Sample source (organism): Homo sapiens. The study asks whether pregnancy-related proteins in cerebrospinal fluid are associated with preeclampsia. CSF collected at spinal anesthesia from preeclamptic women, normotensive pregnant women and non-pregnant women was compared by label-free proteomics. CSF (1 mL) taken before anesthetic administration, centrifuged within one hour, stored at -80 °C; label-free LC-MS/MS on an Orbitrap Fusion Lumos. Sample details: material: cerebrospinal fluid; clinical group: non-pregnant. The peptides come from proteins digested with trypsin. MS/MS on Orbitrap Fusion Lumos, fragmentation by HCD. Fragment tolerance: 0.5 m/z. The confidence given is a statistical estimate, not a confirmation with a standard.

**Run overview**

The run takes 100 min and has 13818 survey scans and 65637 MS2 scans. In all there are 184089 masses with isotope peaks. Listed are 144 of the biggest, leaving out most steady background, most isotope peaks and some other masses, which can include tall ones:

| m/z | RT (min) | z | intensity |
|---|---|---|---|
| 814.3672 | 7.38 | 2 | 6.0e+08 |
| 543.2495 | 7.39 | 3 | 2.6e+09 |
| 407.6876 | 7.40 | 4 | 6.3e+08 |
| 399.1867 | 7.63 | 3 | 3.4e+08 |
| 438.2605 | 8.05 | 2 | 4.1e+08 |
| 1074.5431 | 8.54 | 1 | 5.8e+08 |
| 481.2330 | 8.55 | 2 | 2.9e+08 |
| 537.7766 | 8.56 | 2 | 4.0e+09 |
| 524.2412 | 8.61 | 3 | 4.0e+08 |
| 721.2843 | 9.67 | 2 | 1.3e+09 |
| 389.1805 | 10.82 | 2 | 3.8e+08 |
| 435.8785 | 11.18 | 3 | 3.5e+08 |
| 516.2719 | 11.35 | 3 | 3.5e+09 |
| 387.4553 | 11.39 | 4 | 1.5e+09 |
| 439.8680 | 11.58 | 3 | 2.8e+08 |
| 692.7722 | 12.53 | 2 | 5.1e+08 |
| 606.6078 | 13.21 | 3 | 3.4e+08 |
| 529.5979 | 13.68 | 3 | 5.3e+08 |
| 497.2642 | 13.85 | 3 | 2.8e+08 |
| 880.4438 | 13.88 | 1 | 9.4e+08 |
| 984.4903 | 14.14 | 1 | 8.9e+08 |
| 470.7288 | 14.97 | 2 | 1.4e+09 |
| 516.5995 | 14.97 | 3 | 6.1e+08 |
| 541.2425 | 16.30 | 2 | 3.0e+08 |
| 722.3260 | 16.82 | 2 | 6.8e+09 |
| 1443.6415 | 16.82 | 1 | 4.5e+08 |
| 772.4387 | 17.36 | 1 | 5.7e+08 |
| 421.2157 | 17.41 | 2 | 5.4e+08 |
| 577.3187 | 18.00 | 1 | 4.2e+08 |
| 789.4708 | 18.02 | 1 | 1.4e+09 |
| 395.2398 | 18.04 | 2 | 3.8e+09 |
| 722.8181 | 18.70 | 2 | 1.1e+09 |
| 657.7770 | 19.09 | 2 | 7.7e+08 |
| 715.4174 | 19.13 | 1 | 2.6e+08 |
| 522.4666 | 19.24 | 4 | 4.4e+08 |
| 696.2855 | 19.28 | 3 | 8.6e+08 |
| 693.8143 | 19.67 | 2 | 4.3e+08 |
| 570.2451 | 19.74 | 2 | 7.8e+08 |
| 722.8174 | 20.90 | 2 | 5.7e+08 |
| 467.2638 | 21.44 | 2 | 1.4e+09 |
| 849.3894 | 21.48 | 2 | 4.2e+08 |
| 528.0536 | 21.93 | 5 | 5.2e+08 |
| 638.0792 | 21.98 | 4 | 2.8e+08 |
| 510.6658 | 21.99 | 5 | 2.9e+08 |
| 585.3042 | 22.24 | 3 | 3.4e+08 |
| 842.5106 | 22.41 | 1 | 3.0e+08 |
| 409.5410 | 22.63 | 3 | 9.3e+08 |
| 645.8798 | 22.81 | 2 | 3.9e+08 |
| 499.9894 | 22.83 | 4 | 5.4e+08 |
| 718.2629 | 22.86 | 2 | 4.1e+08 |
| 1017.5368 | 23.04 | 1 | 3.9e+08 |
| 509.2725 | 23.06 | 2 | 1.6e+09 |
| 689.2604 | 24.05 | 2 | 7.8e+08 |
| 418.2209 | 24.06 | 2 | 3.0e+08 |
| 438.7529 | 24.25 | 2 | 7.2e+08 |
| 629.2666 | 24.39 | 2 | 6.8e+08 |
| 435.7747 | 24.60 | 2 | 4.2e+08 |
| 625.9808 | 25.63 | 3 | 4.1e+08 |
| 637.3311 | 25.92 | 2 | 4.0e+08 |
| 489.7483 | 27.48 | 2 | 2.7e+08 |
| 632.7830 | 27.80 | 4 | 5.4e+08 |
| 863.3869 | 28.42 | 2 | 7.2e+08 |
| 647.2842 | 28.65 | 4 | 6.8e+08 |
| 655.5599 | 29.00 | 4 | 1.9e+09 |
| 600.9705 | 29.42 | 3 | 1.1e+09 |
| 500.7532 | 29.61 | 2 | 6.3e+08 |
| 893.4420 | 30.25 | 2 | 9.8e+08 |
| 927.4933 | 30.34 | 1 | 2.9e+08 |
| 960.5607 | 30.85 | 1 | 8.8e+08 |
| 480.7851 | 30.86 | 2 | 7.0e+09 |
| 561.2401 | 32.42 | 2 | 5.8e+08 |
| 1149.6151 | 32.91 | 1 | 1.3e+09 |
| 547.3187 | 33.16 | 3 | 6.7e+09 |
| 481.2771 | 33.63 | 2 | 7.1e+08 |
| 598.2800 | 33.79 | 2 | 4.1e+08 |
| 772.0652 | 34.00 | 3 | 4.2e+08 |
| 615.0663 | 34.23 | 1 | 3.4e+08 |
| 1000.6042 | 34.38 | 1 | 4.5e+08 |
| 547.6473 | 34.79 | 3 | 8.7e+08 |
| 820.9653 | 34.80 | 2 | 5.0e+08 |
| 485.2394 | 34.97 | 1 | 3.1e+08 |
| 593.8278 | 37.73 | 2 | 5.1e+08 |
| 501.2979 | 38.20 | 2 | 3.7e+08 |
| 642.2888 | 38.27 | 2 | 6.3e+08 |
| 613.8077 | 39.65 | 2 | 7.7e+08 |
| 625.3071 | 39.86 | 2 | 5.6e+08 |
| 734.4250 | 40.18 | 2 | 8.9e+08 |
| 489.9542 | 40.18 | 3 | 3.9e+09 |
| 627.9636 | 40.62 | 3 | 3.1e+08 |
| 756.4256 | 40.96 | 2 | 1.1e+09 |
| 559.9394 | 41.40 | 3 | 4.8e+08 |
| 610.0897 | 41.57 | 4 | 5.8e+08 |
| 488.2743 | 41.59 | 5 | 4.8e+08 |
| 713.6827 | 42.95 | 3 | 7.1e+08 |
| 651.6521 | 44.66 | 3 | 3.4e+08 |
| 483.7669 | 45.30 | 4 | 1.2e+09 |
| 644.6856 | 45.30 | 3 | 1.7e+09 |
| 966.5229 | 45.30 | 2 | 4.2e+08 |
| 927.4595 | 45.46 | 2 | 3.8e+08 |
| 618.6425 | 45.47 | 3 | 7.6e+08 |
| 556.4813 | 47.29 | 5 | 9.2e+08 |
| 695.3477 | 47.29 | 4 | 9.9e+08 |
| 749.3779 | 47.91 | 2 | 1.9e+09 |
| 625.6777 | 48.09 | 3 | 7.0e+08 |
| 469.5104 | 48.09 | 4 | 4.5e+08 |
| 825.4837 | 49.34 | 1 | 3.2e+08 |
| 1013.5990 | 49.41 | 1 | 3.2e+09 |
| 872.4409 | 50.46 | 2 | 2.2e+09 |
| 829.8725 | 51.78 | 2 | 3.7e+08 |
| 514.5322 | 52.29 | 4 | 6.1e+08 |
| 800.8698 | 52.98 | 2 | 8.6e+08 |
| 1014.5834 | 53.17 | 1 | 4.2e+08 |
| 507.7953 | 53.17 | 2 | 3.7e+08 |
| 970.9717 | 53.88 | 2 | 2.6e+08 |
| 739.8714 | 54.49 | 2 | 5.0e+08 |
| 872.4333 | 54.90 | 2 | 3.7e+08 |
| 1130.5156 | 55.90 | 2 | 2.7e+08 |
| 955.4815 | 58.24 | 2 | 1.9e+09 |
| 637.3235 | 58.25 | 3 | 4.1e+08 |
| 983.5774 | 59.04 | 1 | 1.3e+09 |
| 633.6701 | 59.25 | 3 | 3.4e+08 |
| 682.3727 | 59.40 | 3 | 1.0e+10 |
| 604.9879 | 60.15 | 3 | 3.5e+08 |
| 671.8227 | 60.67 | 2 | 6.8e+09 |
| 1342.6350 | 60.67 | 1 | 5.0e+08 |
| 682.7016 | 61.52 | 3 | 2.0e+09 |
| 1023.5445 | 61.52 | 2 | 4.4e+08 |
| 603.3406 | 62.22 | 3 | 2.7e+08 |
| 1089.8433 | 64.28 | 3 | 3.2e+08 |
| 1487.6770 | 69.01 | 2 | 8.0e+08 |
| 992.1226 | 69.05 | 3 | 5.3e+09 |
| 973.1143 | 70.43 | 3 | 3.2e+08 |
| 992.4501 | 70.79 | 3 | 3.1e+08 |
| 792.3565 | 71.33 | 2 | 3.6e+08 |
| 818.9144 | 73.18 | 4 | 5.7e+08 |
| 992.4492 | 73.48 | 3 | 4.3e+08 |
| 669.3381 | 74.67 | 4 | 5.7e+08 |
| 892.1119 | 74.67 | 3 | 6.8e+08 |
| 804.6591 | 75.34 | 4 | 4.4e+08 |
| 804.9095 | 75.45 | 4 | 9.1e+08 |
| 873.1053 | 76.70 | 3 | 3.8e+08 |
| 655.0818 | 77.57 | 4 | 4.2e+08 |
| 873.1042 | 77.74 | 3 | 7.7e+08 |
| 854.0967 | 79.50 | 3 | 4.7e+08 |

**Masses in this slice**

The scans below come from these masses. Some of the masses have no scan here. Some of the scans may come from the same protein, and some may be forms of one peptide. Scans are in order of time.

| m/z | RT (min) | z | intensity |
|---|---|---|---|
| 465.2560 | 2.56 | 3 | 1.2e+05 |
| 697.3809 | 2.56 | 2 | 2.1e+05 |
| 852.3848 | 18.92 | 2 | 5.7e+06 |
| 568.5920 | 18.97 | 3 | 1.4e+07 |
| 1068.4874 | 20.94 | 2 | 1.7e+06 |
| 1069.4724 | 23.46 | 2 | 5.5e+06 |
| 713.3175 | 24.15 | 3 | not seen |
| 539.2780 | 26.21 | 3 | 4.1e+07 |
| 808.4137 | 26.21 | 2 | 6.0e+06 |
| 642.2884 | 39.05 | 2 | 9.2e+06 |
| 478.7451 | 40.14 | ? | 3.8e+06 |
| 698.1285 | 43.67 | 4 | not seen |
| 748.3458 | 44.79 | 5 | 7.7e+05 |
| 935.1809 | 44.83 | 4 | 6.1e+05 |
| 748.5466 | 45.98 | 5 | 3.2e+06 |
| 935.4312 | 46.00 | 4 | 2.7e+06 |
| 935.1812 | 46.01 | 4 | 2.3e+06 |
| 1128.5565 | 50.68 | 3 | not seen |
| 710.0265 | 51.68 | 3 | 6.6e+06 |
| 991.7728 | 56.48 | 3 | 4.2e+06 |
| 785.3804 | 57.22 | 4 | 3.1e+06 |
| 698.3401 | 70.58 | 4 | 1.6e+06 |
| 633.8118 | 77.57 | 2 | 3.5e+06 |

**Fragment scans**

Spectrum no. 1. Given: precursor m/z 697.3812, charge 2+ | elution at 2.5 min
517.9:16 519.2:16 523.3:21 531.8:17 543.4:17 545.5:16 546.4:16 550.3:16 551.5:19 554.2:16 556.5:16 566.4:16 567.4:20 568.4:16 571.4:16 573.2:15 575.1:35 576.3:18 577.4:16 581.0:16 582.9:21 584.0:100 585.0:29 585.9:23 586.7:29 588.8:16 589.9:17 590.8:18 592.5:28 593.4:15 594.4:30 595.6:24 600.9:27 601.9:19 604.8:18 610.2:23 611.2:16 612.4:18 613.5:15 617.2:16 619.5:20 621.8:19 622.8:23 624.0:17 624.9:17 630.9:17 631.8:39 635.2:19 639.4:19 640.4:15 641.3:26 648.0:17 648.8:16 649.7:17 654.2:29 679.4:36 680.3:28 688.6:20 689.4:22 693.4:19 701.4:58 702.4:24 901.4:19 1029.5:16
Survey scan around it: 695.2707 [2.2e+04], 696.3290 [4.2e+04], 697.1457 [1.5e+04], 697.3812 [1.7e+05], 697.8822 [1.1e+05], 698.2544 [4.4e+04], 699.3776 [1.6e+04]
Matched peaks: 701.4 (y7), 901.4 (y9), 1029.5 (y10), 584.0 (y11(2+)), 594.4 (b5), 693.4 (b6), 566.4 (a5), 688.6 (p-H2O(2+)), 702.4 (y7 M+1)
Sequence: VKHQTVPQNTGGK (99%)
Protein: Serotransferrin (TF, P02787)

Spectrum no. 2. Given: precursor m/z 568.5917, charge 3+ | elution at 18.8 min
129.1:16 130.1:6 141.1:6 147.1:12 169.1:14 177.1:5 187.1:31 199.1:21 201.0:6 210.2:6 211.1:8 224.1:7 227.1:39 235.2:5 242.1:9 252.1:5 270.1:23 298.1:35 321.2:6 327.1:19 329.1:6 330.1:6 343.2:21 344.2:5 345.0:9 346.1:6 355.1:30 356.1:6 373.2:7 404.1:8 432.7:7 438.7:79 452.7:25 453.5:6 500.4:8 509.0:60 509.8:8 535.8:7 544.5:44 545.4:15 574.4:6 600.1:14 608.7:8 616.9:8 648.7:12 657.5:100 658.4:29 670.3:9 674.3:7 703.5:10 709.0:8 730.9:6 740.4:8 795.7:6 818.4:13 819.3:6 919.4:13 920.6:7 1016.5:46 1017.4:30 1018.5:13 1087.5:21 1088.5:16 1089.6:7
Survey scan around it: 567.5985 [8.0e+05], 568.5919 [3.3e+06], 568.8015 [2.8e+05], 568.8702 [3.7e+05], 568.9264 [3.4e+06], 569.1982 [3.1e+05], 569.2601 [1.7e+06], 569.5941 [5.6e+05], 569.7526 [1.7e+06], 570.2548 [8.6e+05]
Matched peaks: 147.1 (y1), 343.2 (y3), 574.4 (y5), 703.5 (y6), 818.4 (y7), 919.4 (y8), 1016.5 (y9), 509.0 (y9(2+)), 1087.5 (y10), 544.5 (y10(2+)), 657.5 (y12(2+)), 438.7 (y12(3+)), 709.0 (y13(2+)), 187.1 (b2), 129.1 (y1-H2O), 169.1 (b2-H2O), 270.1 (b3-H2O), 373.2 (b4-H2O), 670.3 (b7-H2O), 819.3 (y7 M+1), 920.6 (y8 M+1), 1017.4 (y9 M+1), 1088.5 (y10 M+1)
Sequence: EGTCPEAPTDECKPVK (99%)
Protein: Serotransferrin (TF, P02787)

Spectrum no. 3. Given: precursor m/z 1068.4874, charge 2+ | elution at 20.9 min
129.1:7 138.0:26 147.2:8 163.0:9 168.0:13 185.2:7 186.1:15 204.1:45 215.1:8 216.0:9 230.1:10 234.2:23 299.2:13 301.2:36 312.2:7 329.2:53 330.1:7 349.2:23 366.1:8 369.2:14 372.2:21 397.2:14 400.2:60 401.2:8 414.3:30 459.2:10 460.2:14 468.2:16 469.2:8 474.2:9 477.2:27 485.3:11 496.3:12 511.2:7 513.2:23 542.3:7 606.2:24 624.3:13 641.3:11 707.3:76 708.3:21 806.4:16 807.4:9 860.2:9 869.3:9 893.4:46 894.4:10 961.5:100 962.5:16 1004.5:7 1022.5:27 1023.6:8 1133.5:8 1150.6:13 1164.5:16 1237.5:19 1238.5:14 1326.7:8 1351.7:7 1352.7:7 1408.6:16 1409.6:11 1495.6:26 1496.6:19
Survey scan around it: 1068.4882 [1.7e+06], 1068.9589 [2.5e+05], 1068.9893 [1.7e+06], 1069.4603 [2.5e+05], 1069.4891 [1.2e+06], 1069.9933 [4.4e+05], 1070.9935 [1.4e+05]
Matched peaks: 147.2 (y1), 234.2 (y2), 349.2 (y3), 477.2 (y4), 606.2 (y5), 707.3 (y6), 806.4 (y7), 893.4 (y8), 1022.5 (y9), 1150.6 (y10), 1237.5 (y11), 1351.7 (y12), 1408.6 (y13), 1495.6 (y14), 961.5 (y18(2+)), 215.1 (b2), 329.2 (b3), 400.2 (b4), 513.2 (b5), 641.3 (b6), 129.1 (y1-H2O), 216.0 (y2-H2O), 459.2 (y4-H2O), 460.2 (y4-NH3), 1004.5 (y9-H2O), 1133.5 (y10-NH3), 312.2 (b3-NH3), 496.3 (b5-NH3), 624.3 (b6-NH3), 301.2 (a3), 372.2 (a4), 485.3 (a5), 401.2 (b4 M+1), 708.3 (y6 M+1), 807.4 (y7 M+1), 894.4 (y8 M+1), 1023.6 (y9 M+1), 1238.5 (y11 M+1), 1352.7 (y12 M+1), 1409.6 (y13 M+1), 1496.6 (y14 M+1)
Sequence: VDNALQSGNSQESVTEQDSK (99%)
Protein: Immunoglobulin kappa light chain (P0DOX7) (or a close relative)

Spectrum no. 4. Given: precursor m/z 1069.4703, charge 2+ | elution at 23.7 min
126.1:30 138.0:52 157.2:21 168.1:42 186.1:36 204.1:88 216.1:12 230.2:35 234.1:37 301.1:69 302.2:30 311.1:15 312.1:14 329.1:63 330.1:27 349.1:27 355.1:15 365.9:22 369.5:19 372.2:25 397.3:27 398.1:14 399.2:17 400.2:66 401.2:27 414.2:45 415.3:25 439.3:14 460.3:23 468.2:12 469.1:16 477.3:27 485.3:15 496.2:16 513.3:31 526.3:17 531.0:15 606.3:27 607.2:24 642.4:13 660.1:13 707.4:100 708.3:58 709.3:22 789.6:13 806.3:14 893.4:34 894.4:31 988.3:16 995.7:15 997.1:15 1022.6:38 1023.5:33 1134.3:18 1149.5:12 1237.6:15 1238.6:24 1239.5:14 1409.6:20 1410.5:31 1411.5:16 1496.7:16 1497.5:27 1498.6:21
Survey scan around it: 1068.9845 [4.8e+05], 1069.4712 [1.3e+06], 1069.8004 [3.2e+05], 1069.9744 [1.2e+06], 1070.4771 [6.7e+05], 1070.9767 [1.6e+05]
Against scan 3, this peptide measures about 1.97 Da heavier. Shared peaks include scan 3's y3, y4, y5, y6, y7, y8, y9 and y11.
Matched peaks: 234.1 (y2), 349.1 (y3), 477.3 (y4), 606.3 (y5), 707.4 (y6), 806.3 (y7), 893.4 (y8), 1022.6 (y9), 1237.6 (y11), 1409.6 (y13), 1496.7 (y14), 329.1 (b3), 400.2 (b4), 513.3 (b5), 642.4 (b6), 988.3 (b10), 216.1 (y2-H2O), 311.1 (b3-H2O), 496.2 (b5-NH3), 301.1 (a3), 372.2 (a4), 485.3 (a5), 708.3 (y6 M+1)
Sequence: VDNALQ[Deamidated]SGN[Deamidated]SQESVTEQDSK (50%) or VDNALQ[Deamidated]SGNSQ[Deamidated]ESVTEQDSK (40%)
Protein: Immunoglobulin kappa light chain (P0DOX7) (or a close relative)

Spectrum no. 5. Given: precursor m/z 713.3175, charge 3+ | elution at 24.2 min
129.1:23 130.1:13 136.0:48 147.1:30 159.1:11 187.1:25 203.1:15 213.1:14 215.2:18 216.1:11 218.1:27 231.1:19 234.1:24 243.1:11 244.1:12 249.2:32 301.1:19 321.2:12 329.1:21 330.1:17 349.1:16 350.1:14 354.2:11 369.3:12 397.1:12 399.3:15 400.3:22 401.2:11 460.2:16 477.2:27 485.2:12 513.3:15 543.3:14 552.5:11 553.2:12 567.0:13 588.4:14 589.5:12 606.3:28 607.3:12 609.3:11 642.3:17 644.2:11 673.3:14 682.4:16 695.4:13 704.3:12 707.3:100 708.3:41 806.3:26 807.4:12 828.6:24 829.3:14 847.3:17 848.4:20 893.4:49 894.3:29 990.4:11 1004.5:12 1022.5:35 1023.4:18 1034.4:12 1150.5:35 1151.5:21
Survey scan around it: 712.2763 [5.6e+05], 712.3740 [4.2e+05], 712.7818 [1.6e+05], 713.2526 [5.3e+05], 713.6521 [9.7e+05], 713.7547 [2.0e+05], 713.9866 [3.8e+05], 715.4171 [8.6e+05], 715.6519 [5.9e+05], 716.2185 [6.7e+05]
Matched peaks: 147.1 (y1), 234.1 (y2), 349.1 (y3), 477.2 (y4), 606.3 (y5), 707.3 (y6), 354.2 (y6(2+)), 806.3 (y7), 893.4 (y8), 1022.5 (y9), 215.2 (b2), 329.1 (b3), 400.3 (b4), 513.3 (b5), 642.3 (b6), 129.1 (y1-H2O), 460.2 (y4-NH3), 187.1 (a2), 301.1 (a3), 485.2 (a5 or b10-H2O(2+)), 607.3 (y5 M+1), 708.3 (y6 M+1), 807.4 (y7 M+1), 894.3 (y8 M+1), 1023.4 (y9 M+1)
Sequence: VDNALQ[Deamidated]SGNSQ[Deamidated]ESVTEQDSK (45%) or VDNALQ[Deamidated]SGN[Deamidated]SQESVTEQDSK (20%) or VDNALQSGN[Deamidated]SQ[Deamidated]ESVTEQDSK (15%) or VDN[Deamidated]ALQSGNSQ[Deamidated]ESVTEQDSK (10%)
Protein: Immunoglobulin kappa light chain (P0DOX7) (or a close relative)

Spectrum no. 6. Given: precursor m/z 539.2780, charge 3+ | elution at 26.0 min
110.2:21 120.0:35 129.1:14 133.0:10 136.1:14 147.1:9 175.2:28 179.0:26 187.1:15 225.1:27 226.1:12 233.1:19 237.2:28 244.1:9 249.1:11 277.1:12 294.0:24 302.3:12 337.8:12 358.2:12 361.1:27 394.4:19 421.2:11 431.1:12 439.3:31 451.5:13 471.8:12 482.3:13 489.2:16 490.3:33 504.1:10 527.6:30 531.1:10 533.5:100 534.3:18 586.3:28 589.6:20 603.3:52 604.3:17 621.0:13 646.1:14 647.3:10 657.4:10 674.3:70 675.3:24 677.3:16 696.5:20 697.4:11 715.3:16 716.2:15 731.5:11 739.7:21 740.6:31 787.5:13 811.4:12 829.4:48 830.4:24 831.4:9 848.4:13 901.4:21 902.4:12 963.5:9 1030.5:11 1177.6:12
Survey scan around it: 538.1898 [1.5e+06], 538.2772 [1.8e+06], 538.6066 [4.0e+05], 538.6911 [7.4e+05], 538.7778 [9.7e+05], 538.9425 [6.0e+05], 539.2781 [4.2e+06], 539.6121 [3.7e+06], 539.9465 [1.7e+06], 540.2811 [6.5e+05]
Matched peaks: 175.2 (y1), 361.1 (y3), 489.2 (y4), 603.3 (y5), 302.3 (y5(2+)), 674.3 (y6), 337.8 (y6(2+)), 787.5 (y7), 394.4 (y7(2+)), 901.4 (y8), 451.5 (y8(2+)), 1030.5 (y9), 1177.6 (y10), 589.6 (y10(2+)), 646.1 (y11(2+)), 696.5 (y12(2+)), 739.7 (y13(2+)), 225.1 (b2), 439.3 (b4), 586.3 (b5), 715.3 (b6), 358.2 (b6(2+)), 829.4 (b7), 471.8 (b8(2+)), 421.2 (b4-H2O), 811.4 (b7-H2O), 533.5 (p-H2O(3+)), 120.0 (imm F), 604.3 (y5 M+1), 675.3 (y6 M+1), 830.4 (b7 M+1), 902.4 (y8 M+1)
Sequence: HSTIFENLANKADR (99%)
Protein: Serotransferrin (TF, P02787)

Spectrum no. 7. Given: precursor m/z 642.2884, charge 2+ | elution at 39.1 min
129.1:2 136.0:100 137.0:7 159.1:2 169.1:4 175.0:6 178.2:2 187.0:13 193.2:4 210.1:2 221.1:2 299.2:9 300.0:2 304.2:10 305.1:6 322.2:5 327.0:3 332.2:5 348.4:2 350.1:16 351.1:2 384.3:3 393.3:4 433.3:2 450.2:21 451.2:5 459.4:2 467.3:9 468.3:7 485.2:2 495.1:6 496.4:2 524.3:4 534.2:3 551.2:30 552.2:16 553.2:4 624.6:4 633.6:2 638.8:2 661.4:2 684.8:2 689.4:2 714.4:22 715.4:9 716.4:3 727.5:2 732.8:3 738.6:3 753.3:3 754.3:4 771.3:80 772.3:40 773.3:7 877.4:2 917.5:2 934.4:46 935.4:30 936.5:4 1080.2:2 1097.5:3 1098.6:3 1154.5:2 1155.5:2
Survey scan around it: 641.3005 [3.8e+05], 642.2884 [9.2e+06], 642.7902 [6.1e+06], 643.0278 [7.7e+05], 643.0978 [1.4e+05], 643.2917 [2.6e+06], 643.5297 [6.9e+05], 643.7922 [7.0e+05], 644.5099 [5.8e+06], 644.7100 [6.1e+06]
Matched peaks: 175.0 (y1), 393.3 (y3), 450.2 (y4), 551.2 (y5), 714.4 (y6), 771.3 (y7), 934.4 (y8), 1097.5 (y9), 1154.5 (y10), 187.0 (b2), 350.1 (b3), 304.2 (y2-H2O), 534.2 (y5-NH3), 753.3 (y7-H2O), 754.3 (y7-NH3), 917.5 (y8-NH3), 169.1 (b2-H2O), 332.2 (b3-H2O), 495.1 (b4-H2O), 159.1 (a2), 485.2 (a4), 136.0 (imm Y), 351.1 (b3 M+1), 451.2 (y4 M+1), 715.4 (y6 M+1), 772.3 (y7 M+1), 935.4 (y8 M+1), 1098.6 (y9 M+1), 1155.5 (y10 M+1)
Sequence: EGYYGYTGAFR (99%)
Protein: Serotransferrin (TF, P02787)

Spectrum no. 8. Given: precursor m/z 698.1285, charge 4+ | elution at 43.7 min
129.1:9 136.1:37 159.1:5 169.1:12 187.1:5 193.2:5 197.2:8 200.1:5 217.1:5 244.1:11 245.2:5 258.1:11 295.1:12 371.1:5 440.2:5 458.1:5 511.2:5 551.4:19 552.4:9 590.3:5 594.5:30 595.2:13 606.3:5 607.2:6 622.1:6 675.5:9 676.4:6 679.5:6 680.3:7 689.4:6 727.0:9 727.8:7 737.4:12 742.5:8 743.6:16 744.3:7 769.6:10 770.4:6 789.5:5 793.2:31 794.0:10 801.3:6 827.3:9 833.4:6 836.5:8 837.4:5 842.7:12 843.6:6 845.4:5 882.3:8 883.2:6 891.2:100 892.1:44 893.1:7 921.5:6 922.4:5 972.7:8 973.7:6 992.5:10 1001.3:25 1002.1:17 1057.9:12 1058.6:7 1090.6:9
Matched peaks: 244.1 (y2), 551.4 (y5), 679.5 (y6), 921.5 (y8), 992.5 (y9), 622.1 (y11(2+)), 743.6 (y13(2+)), 793.2 (y14(2+)), 891.2 (y16(2+)), 594.5 (y16(3+)), 972.7 (y17(2+)), 1001.3 (y18(2+)), 1057.9 (y19(2+)), 187.1 (b2), 258.1 (b3), 845.4 (b9), 129.1 (y1-H2O), 789.5 (y7-H2O), 169.1 (b2-H2O), 371.1 (b4-H2O), 458.1 (b5-H2O), 827.3 (b9-H2O), 842.7 (y15(2+) or b16(2+)), 136.1 (imm Y), 552.4 (y5 M+1)
Sequence: EGAMSAQLGYPVVGWHIANKKPPLPK at M+1 (85%)
Protein: Dystroglycan 1 (DAG1, Q14118)

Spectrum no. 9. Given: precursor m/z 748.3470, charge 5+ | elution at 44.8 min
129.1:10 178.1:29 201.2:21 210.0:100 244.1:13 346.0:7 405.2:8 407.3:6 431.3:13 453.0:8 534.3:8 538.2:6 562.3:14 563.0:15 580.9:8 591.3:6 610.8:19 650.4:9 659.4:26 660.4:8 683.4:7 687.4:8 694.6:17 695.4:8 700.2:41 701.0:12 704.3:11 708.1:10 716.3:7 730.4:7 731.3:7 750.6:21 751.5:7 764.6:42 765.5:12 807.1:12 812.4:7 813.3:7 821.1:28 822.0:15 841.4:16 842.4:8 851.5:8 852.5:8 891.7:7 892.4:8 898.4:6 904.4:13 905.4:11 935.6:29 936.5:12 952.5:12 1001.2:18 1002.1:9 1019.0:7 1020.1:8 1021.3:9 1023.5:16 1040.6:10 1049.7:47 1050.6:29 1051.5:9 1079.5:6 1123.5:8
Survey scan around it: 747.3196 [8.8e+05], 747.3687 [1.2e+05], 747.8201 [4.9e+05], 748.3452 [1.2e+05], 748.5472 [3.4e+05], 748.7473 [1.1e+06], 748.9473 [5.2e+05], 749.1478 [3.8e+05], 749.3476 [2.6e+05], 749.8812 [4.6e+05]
Matched peaks: 431.3 (y4), 704.3 (y7), 851.5 (y8), 952.5 (y9), 1023.5 (y10), 580.9 (y11(2+)), 1001.2 (y18(2+)), 1049.7 (y19(2+)), 700.2 (y19(3+)), 534.3 (b5), 841.4 (b8), 1123.5 (b11), 562.3 (b11(2+)), 610.8 (b12(2+)), 659.4 (b13(2+)), 708.1 (b14(2+)), 764.6 (b15(2+)), 821.1 (b16(2+)), 687.4 (y7-NH3), 1040.6 (y19-H2O(2+)), 842.4 (b8 M+1)
Sequence: DHSHGPPLPQGPPPLLPMSC[Carbamidomethyl]SSC[Carbamidomethyl]QHATFGTN[Deamidated]GAQR (98%)
Protein: Histidine-rich glycoprotein (HRG, P04196)

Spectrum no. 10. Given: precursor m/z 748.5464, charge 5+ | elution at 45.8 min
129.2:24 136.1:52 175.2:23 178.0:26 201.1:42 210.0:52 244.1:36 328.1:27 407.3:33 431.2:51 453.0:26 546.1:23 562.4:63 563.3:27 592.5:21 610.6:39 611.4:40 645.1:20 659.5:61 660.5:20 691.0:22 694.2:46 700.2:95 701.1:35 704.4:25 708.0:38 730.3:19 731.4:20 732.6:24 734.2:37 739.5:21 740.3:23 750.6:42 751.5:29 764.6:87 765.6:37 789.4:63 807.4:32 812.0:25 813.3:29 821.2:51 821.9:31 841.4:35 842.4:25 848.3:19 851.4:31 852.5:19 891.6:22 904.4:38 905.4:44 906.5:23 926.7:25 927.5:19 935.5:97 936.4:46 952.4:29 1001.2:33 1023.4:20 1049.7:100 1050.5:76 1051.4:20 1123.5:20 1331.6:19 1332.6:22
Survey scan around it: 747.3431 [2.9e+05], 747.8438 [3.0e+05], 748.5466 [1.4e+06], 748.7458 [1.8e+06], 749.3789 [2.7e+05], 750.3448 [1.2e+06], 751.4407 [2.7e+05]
Matched peaks: 175.2 (y1), 546.1 (y5), 704.4 (y7), 851.4 (y8), 952.4 (y9), 1023.4 (y10), 645.1 (y12(2+)), 935.5 (y17(2+)), 1001.2 (y18(2+)), 1049.7 (y19(2+)), 891.6 (y25(3+)), 841.4 (b8), 1123.5 (b11), 562.4 (b11(2+)), 659.5 (b13(2+)), 708.0 (b14(2+)), 764.6 (b15(2+)), 821.2 (b16(2+)), 852.5 (y8 M+1)
Sequence: DHSHGPPLPQGPPPLLPMSC[Carbamidomethyl]SSC[Carbamidomethyl]QHATFGTNGAQ[Deamidated]R at M+1 (80%) or DHSHGPPLPQGPPPLLPMSC[Carbamidomethyl]SSC[Carbamidomethyl]Q[Deamidated]HATFGTN[Deamidated]GAQR (5%)
Protein: Histidine-rich glycoprotein (HRG, P04196)

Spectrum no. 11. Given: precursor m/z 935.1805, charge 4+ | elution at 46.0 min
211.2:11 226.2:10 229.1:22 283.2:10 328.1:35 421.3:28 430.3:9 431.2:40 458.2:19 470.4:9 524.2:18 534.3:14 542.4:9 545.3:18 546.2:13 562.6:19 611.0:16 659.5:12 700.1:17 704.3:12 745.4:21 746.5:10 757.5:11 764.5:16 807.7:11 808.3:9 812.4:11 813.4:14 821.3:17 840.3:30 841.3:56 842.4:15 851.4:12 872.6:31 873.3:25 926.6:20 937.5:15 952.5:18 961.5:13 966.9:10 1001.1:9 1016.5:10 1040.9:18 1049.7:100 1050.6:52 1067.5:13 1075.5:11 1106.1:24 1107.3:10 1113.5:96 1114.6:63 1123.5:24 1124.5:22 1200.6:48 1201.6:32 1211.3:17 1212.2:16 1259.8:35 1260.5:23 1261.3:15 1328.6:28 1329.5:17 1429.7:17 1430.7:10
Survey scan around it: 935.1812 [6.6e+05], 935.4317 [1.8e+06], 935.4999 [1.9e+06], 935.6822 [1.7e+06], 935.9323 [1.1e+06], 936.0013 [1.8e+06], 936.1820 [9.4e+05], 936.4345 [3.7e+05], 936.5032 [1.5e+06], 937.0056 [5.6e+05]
The same neutral mass as scan 9, at another charge. Shared peaks include scan 9's b13(2+), b15(2+), y4, y7, y8, y9, y18(2+) and y19(2+).
Matched peaks: 431.2 (y4), 704.3 (y7), 851.4 (y8), 952.5 (y9), 1001.1 (y18(2+)), 1049.7 (y19(2+)), 1106.1 (y20(2+)), 1211.3 (y22(2+)), 1259.8 (y23(2+)), 840.3 (y23(3+)), 872.6 (y24(3+)), 534.3 (b5), 841.3 (b8), 421.3 (b8(2+)), 1123.5 (b11), 562.6 (b11(2+)), 611.0 (b12(2+)), 659.5 (b13(2+)), 764.5 (b15(2+)), 813.4 (a8), 842.4 (b8 M+1)
Sequence: DHSHGPPLPQGPPPLLPMSC[Carbamidomethyl]SSC[Carbamidomethyl]QHATFGTN[Deamidated]GAQR (90%)
Protein: Histidine-rich glycoprotein (HRG, P04196)

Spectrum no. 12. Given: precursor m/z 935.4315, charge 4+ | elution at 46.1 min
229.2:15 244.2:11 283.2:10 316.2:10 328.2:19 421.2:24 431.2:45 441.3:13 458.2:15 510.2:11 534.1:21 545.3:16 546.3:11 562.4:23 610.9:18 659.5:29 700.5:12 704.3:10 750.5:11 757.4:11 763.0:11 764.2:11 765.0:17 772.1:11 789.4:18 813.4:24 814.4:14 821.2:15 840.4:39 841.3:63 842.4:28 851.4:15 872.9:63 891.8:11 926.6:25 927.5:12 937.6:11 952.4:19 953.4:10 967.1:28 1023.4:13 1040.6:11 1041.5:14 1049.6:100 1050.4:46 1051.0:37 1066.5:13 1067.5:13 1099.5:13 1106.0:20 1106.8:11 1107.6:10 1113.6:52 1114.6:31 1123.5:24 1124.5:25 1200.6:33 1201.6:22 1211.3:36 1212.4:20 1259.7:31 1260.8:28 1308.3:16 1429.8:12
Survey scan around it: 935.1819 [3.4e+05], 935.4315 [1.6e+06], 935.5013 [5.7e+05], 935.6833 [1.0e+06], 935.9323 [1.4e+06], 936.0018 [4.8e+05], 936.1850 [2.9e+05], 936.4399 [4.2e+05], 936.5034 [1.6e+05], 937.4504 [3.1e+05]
Matched peaks: 431.2 (y4), 704.3 (y7), 851.4 (y8), 952.4 (y9), 1023.4 (y10), 1049.6 (y19(2+)), 1106.0 (y20(2+)), 1211.3 (y22(2+)), 1259.7 (y23(2+)), 840.4 (y23(3+)), 1308.3 (y24(2+)), 872.9 (y24(3+)), 534.1 (b5), 316.2 (b6(2+)), 841.3 (b8), 421.2 (b8(2+)), 1066.5 (b10), 1123.5 (b11), 562.4 (b11(2+)), 610.9 (b12(2+)), 659.5 (b13(2+)), 821.2 (b16(2+)), 813.4 (a8), 764.2 (b22(3+) or b15(2+)), 891.8 (y16(2+) or y25(3+)), 842.4 (b8 M+1), 953.4 (y9 M+1)
Sequence: DHSHGPPLPQGPPPLLPMSC[Carbamidomethyl]SSC[Carbamidomethyl]QHATFGTN[Deamidated]GAQR at M+1 (90%)
Protein: Histidine-rich glycoprotein (HRG, P04196)

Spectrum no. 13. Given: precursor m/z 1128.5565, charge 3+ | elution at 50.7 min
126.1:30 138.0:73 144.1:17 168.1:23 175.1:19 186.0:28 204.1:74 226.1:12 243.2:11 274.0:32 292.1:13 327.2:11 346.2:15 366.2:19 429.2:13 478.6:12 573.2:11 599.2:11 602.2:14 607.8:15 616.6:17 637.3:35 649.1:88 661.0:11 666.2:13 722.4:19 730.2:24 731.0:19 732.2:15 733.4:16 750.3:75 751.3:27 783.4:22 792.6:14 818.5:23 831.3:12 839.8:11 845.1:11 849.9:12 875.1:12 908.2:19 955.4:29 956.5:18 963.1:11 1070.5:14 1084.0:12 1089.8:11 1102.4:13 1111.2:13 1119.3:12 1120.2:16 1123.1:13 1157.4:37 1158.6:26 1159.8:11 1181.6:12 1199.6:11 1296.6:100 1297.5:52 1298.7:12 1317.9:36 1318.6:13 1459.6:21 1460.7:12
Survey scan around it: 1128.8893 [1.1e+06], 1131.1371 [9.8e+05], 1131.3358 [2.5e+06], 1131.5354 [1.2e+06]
Matched peaks: 175.1 (y1), 274.0 (y2), 138.0 (y2(2+)), 602.2 (y5), 366.2 (y6(2+)), 818.5 (y7), 955.4 (y8), 1070.5 (y9), 1199.6 (y10), 1296.6 (y11), 649.1 (y11(2+)), 1459.6 (y12), 1111.2 (y19(2+)), 1317.9 (y23(2+)), 637.3 (b7), 750.3 (b8), 792.6 (b16(2+)), 963.1 (b19(2+)), 1157.4 (b22(2+)), 1181.6 (y10-H2O), 733.4 (b8-NH3), 783.4 (b16-H2O(2+)), 1084.0 (b21-H2O(2+)), 722.4 (a8), 751.3 (b8 M+1), 956.5 (y8 M+1), 1297.5 (y11 M+1), 1460.7 (y12 M+1)
Sequence: LGANGSHIPQTSSVFSIEVYPEDHSELQSVR (90%)
Protein: Dystroglycan 1 (DAG1, Q14118)

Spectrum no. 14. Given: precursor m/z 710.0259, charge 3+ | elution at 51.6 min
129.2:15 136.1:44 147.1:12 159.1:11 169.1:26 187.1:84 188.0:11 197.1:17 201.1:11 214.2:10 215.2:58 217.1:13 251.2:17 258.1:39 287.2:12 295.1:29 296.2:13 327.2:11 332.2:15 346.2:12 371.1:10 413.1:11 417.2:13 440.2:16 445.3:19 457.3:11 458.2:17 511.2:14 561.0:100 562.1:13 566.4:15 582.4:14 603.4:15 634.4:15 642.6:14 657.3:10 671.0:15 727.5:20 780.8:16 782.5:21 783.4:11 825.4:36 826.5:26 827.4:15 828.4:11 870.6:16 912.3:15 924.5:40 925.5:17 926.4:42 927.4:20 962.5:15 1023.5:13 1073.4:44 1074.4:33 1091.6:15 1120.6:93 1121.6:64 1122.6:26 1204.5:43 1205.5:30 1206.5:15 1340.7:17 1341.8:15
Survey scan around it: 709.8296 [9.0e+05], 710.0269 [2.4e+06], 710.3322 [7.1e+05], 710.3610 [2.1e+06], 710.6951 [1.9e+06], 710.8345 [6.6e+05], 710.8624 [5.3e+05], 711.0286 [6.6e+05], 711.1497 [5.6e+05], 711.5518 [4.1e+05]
Matched peaks: 147.1 (y1), 332.2 (y3), 445.3 (y4), 582.4 (y5), 825.4 (y7), 924.5 (y8), 1023.5 (y9), 1120.6 (y10), 561.0 (y10(2+)), 642.6 (y11(2+)), 1340.7 (y12), 671.0 (y12(2+)), 727.5 (y13(2+)), 870.6 (y16(2+)), 187.1 (b2), 258.1 (b3), 1204.5 (b12), 962.5 (y18-H2O(2+)), 169.1 (b2-H2O), 371.1 (b4-H2O), 458.2 (b5-H2O), 657.3 (b7-H2O), 136.1 (imm Y), 159.1 (imm W), 925.5 (y8 M+1), 1121.6 (y10 M+1), 1205.5 (b12 M+1), 1341.8 (y12 M+1)
Sequence: EGAMSAQLGYPVVGWHIANK (99%)
Protein: Dystroglycan 1 (DAG1, Q14118)

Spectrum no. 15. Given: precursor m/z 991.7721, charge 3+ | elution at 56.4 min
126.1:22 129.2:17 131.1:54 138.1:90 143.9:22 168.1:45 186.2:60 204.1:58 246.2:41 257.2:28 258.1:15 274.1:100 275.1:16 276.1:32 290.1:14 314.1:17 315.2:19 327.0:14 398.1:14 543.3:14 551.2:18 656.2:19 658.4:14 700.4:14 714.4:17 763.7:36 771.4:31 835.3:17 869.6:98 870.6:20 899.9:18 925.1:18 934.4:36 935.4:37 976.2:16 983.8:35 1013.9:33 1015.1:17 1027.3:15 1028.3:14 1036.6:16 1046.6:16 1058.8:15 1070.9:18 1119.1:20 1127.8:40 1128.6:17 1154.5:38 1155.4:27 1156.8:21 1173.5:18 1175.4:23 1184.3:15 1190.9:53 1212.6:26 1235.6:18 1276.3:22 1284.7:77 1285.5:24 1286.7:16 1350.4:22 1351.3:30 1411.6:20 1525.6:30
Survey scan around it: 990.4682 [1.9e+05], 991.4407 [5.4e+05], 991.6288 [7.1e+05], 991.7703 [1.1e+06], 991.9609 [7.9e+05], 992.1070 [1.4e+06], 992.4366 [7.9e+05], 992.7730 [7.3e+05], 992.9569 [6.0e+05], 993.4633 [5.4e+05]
Matched peaks: 551.2 (y5), 276.1 (y5(2+)), 714.4 (y6), 771.4 (y7), 934.4 (y8), 1154.5 (y10), 1411.6 (y12), 1525.6 (y13), 763.7 (y13(2+)), 869.6 (y15(2+)), 1013.9 (y17(2+)), 1070.9 (y18(2+)), 1127.8 (y19(2+)), 1184.3 (y20(2+)), 1212.6 (y21(2+)), 1284.7 (y23(2+)), 1350.4 (y24(2+)), 274.1 (b2), 1235.6 (b11), 925.1 (y16-H2O(2+)), 246.2 (a2), 1155.4 (y10 M+1)
Sequence: LC[Carbamidomethyl]MGSGLNLC[Carbamidomethyl]EPN[Deamidated]NKEGYYGYTGAFR at M+1 (55%) or LC[Carbamidomethyl]MGSGLNLC[Carbamidomethyl]EPNN[Deamidated]KEGYYGYTGAFR at M+1 (30%)
Protein: Serotransferrin (TF, P02787)

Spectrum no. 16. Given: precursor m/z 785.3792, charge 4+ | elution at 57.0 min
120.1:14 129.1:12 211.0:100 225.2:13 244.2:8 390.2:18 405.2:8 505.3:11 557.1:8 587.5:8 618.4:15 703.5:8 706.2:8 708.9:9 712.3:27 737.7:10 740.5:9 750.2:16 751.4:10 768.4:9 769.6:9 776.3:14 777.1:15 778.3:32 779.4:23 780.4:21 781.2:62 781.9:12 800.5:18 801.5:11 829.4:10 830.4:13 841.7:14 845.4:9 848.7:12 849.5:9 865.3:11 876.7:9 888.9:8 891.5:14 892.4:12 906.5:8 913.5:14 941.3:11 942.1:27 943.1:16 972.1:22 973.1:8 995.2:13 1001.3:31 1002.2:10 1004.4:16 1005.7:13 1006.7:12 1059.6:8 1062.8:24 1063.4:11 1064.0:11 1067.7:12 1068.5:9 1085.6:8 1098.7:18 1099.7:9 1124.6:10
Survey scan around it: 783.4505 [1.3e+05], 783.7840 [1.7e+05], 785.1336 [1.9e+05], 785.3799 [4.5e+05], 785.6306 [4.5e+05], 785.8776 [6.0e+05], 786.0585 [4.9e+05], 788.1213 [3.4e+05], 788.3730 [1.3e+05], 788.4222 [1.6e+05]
Matched peaks: 390.2 (y3), 505.3 (y4), 618.4 (y5), 778.3 (y6), 891.5 (y7), 1004.4 (y8), 941.3 (y15(2+)), 1005.7 (y16(2+)), 1063.4 (y17(2+)), 1098.7 (y18(2+)), 972.1 (y24(3+)), 1001.3 (y25(3+)), 225.2 (b2), 829.4 (b7), 1067.7 (b18(2+)), 211.0 (b4-H2O(2+)), 848.7 (y13(2+) or b15-H2O(2+)), 120.1 (imm F)
Sequence: HSTIFENLAN[Deamidated]KADRDQYELLC[Carbamidomethyl]LDNTR at M+1 (50%) or HSTIFEN[Deamidated]LANKADRDQ[Deamidated]YELLC[Carbamidomethyl]LDNTR (15%) or HSTIFEN[Deamidated]LAN[Deamidated]KADRDQYELLC[Carbamidomethyl]LDNTR (10%) or HSTIFEN[Deamidated]LANKADRDQYELLC[Carbamidomethyl]LDNTR at M+1 (10%)
Protein: Serotransferrin (TF, P02787)

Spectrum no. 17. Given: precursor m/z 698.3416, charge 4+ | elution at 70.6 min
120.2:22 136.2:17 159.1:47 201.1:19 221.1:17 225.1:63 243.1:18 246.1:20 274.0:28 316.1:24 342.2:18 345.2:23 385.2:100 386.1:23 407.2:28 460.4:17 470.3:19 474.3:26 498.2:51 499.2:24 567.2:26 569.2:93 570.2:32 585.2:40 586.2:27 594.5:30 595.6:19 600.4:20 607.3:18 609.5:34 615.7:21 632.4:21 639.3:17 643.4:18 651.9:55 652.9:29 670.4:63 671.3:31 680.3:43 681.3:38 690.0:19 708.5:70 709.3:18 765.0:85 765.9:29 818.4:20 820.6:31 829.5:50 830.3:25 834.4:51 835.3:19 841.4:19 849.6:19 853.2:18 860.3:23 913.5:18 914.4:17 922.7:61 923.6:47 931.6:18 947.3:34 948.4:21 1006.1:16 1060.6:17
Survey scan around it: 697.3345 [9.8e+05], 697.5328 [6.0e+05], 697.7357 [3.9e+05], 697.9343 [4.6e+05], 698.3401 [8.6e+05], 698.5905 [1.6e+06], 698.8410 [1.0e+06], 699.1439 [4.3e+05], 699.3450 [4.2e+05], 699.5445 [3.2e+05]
Matched peaks: 594.5 (y5), 860.3 (y7), 1060.6 (y9), 651.9 (y11(2+)), 708.5 (y12(2+)), 765.0 (y13(2+)), 829.5 (y14(2+)), 922.7 (y15(2+)), 615.7 (y15(3+)), 853.2 (y22(3+)), 834.4 (b8), 947.3 (b9), 474.3 (b9(2+)), 274.0 (b3-H2O), 120.2 (imm F), 159.1 (imm W), 835.3 (b8 M+1), 948.4 (b9 M+1)
Sequence: SM[Oxidation]GGKEDLIWELLNQAQ[Deamidated]EHFGKDK (55%) or SM[Oxidation]GGKEDLIWELLNQ[Deamidated]AQEHFGKDK (15%) or SM[Oxidation]GGKEDLIWELLN[Deamidated]QAQEHFGKDK (10%)
Protein: Serotransferrin (TF, P02787), if the peptide is right

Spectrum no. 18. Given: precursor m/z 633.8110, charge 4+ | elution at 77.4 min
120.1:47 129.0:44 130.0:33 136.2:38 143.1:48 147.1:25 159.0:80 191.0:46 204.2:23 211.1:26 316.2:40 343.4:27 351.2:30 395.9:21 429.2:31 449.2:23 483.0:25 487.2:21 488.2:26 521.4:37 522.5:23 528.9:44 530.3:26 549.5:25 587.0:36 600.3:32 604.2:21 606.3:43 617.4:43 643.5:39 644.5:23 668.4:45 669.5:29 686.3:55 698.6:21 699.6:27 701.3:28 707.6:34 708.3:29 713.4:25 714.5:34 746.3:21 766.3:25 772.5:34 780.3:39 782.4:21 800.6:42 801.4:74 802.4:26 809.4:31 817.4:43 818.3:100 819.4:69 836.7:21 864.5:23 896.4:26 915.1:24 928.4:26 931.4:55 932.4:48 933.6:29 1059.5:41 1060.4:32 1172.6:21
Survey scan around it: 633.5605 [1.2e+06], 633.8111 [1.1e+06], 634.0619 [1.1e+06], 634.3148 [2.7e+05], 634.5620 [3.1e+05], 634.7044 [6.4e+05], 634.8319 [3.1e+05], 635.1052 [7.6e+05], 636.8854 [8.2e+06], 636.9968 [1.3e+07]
Matched peaks: 147.1 (y1), 204.2 (y2), 351.2 (y3), 488.2 (y4), 617.4 (y5), 746.3 (y6), 817.4 (y7), 1059.5 (y9), 530.3 (y9(2+)), 1172.6 (y10), 587.0 (y10(2+)), 643.5 (y11(2+)), 429.2 (y11(3+)), 708.3 (y12(2+)), 818.3 (b8), 931.4 (b9), 928.4 (y8-NH3), 191.0 (a2), 120.1 (imm F), 159.0 (imm W), 1060.4 (y9 M+1)
Sequence: SMGGKEDLIWELLNQAQ[Deamidated]EHFGK at M+1 (85%)
Protein: Serotransferrin (TF, P02787)

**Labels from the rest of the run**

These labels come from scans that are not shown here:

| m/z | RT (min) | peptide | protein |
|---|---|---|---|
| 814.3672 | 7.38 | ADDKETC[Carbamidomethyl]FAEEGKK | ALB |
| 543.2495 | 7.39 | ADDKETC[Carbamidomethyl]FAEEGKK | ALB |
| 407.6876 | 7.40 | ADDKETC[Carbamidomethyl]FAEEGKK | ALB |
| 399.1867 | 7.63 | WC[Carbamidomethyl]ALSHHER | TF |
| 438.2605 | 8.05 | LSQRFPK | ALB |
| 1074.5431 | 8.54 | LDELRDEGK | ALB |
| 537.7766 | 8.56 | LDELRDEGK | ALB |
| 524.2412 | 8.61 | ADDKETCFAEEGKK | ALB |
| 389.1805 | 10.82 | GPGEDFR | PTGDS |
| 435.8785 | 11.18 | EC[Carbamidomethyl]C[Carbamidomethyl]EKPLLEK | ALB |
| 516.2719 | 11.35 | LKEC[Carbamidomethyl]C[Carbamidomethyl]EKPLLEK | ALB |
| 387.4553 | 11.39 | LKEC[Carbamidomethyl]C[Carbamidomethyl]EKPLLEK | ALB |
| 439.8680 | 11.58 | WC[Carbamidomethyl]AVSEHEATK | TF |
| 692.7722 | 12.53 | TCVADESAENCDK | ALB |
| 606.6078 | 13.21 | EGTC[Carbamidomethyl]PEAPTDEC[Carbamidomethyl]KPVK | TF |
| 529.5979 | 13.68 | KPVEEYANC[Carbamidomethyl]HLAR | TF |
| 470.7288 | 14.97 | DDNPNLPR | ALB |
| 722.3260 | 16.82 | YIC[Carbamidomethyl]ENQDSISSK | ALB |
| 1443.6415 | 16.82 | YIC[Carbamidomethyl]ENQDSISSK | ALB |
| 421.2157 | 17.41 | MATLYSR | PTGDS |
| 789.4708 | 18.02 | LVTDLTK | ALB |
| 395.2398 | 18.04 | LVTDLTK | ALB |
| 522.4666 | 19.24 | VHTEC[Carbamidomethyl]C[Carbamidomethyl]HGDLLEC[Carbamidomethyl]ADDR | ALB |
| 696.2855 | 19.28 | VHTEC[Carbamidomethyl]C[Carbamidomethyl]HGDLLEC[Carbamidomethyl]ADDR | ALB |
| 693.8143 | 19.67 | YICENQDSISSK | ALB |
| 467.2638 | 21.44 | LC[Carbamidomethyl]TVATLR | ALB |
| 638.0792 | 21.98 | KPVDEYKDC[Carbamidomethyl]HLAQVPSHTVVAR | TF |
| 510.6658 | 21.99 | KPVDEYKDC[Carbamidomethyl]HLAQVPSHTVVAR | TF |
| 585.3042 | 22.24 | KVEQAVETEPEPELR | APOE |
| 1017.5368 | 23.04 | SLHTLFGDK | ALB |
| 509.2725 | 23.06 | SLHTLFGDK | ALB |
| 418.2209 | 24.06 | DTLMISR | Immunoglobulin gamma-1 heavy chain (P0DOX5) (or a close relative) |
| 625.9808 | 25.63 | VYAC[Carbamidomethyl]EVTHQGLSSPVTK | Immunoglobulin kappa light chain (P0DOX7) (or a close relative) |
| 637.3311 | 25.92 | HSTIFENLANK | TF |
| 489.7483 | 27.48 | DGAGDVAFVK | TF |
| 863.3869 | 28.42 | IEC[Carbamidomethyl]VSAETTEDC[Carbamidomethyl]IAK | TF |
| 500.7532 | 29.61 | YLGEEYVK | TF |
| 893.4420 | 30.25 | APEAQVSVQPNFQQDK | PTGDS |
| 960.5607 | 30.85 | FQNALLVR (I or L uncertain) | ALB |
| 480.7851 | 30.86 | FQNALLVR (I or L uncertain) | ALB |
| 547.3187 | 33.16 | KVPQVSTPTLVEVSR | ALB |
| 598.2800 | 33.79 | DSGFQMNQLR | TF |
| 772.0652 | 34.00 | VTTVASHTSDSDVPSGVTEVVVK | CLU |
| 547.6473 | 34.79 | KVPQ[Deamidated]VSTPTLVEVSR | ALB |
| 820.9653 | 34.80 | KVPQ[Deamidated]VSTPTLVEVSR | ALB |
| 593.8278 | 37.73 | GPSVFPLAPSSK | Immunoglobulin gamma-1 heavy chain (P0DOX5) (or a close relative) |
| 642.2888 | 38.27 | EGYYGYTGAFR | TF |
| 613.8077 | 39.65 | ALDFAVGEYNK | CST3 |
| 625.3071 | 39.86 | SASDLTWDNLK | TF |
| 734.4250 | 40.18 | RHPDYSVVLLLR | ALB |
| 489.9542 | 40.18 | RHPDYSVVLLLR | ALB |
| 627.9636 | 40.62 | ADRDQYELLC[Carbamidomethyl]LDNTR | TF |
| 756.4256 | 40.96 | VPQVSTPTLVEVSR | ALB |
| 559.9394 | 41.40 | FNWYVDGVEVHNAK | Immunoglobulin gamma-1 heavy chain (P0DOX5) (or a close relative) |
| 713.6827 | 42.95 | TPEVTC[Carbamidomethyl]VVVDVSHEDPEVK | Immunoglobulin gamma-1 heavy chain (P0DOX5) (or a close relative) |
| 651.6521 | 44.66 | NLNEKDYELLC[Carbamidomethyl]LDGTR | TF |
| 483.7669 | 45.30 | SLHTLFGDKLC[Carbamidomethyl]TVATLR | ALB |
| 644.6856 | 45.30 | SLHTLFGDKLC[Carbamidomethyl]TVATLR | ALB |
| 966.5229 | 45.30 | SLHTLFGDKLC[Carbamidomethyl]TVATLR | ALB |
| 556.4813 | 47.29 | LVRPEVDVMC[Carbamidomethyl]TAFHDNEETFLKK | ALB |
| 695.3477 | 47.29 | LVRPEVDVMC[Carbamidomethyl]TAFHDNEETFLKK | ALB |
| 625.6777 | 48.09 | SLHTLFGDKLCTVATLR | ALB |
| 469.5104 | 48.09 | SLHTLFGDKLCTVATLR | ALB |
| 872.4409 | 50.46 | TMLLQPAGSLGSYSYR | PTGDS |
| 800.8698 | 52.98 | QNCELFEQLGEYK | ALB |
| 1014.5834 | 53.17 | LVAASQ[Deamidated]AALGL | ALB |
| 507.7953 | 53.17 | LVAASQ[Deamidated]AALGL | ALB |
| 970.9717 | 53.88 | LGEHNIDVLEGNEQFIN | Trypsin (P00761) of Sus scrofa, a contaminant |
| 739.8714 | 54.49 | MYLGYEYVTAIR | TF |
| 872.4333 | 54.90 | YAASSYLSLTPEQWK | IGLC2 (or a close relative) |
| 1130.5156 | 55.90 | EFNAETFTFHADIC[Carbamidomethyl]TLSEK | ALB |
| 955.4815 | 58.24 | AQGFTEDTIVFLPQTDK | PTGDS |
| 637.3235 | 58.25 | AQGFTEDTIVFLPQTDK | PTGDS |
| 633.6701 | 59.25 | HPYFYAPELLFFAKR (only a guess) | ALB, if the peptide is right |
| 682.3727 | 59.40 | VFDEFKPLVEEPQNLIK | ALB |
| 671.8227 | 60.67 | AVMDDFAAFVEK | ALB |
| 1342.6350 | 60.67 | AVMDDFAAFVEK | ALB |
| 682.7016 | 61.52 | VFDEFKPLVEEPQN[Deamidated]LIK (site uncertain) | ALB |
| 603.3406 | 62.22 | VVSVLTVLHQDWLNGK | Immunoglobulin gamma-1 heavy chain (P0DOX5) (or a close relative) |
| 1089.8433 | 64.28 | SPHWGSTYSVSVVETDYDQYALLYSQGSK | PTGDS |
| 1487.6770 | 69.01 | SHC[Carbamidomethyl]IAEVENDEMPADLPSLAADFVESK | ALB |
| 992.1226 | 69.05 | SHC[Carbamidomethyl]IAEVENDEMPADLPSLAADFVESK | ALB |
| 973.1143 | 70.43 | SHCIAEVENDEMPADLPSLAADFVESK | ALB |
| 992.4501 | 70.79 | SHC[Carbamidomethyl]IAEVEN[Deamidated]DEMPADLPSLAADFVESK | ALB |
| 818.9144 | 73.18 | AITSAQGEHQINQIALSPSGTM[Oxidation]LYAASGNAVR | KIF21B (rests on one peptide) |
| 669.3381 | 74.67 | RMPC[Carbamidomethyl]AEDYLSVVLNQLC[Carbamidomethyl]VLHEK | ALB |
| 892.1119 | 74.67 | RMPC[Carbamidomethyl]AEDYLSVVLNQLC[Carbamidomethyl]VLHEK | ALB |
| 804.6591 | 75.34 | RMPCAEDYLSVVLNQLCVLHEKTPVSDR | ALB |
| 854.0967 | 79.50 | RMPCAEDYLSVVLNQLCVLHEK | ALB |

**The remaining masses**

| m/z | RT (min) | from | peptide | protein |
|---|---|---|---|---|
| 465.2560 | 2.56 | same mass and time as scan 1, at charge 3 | VKHQTVPQNTGGK | TF |
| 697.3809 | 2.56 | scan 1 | VKHQTVPQNTGGK | TF |
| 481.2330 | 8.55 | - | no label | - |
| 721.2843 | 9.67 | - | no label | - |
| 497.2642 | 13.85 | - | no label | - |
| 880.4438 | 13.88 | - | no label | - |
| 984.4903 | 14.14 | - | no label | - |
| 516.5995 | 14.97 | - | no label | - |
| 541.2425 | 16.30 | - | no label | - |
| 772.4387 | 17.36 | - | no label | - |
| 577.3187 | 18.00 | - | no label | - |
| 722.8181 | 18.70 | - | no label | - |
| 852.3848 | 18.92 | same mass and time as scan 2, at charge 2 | EGTCPEAPTDECKPVK | TF |
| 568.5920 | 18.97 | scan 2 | EGTCPEAPTDECKPVK | TF |
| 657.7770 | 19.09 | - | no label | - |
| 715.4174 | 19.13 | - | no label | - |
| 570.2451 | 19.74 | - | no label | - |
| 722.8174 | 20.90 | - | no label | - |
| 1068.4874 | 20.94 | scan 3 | VDNALQSGNSQESVTEQDSK | Immunoglobulin kappa light chain (P0DOX7) (or a close relative) |
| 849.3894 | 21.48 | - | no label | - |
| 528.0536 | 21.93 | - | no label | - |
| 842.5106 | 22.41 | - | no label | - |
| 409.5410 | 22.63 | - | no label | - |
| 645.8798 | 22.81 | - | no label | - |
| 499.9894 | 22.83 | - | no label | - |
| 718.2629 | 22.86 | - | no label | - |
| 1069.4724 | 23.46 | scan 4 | VDNALQ[Deamidated]SGN[Deamidated]SQESVTEQDSK (site uncertain) | Immunoglobulin kappa light chain (P0DOX7) (or a close relative) |
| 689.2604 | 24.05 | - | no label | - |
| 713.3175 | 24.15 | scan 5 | VDNALQ[Deamidated]SGNSQ[Deamidated]ESVTEQDSK (site uncertain) | Immunoglobulin kappa light chain (P0DOX7) (or a close relative) |
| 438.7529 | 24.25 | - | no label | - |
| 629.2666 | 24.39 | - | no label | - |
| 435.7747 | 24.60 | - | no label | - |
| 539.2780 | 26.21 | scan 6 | HSTIFENLANKADR | TF |
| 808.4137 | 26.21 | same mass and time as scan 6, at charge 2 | HSTIFENLANKADR | TF |
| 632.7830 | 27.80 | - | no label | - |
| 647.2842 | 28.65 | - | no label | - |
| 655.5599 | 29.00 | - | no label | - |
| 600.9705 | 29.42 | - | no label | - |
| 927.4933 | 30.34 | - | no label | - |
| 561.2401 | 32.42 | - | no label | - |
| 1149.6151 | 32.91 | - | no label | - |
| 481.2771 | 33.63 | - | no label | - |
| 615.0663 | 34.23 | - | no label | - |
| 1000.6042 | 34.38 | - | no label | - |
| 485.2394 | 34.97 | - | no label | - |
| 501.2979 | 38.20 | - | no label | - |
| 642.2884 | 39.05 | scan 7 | EGYYGYTGAFR | TF |
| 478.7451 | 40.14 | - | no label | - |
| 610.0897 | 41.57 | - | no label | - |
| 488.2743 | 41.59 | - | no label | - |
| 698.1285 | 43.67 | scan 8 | EGAMSAQLGYPVVGWHIANKKPPLPK at M+1 | DAG1 |
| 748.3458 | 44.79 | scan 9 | DHSHGPPLPQGPPPLLPMSC[Carbamidomethyl]SSC[Carbamidomethyl]QHATFGTN[Deamidated]GAQR | HRG |
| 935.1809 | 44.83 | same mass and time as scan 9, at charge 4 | DHSHGPPLPQGPPPLLPMSC[Carbamidomethyl]SSC[Carbamidomethyl]QHATFGTN[Deamidated]GAQR | HRG |
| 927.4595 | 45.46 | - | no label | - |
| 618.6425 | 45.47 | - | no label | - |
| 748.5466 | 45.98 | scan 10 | DHSHGPPLPQGPPPLLPMSC[Carbamidomethyl]SSC[Carbamidomethyl]QHATFGTNGAQ[Deamidated]R at M+1 (modification uncertain) | HRG |
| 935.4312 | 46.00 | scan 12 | DHSHGPPLPQGPPPLLPMSC[Carbamidomethyl]SSC[Carbamidomethyl]QHATFGTN[Deamidated]GAQR at M+1 | HRG |
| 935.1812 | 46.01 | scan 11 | DHSHGPPLPQGPPPLLPMSC[Carbamidomethyl]SSC[Carbamidomethyl]QHATFGTN[Deamidated]GAQR | HRG |
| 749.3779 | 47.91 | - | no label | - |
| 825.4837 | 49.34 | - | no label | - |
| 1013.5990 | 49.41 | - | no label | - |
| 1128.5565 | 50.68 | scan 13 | LGANGSHIPQTSSVFSIEVYPEDHSELQSVR | DAG1 |
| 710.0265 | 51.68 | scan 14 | EGAMSAQLGYPVVGWHIANK | DAG1 |
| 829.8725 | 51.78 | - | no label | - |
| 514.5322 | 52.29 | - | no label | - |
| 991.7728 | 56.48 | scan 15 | LC[Carbamidomethyl]MGSGLNLC[Carbamidomethyl]EPN[Deamidated]NKEGYYGYTGAFR at M+1 (uncertain) | TF |
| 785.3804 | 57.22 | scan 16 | HSTIFENLAN[Deamidated]KADRDQYELLC[Carbamidomethyl]LDNTR at M+1 (modification uncertain) | TF |
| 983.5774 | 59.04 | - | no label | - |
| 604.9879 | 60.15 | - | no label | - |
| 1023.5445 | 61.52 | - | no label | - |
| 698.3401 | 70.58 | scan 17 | SM[Oxidation]GGKEDLIWELLNQAQ[Deamidated]EHFGKDK (uncertain) | TF, if the peptide is right |
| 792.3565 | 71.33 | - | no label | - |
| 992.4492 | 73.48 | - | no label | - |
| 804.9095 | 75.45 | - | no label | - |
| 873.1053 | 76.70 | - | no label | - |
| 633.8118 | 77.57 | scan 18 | SMGGKEDLIWELLNQAQ[Deamidated]EHFGK at M+1 | TF |
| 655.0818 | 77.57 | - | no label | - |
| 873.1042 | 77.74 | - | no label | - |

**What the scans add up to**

- Scans 1, 2, 6, 7, 15, 16 and 18: 7 peptides of Serotransferrin (TF, P02787). These scans cover residues 226-251, 274-295, 347-362, 516-541 and 552-564 of its 698 residues. Scan 17 may belong here too.
- Scans 8, 13 and 14: 3 peptides of Dystroglycan 1 (DAG1, Q14118). These scans cover residues 138-168 and 283-308 of its 895 residues.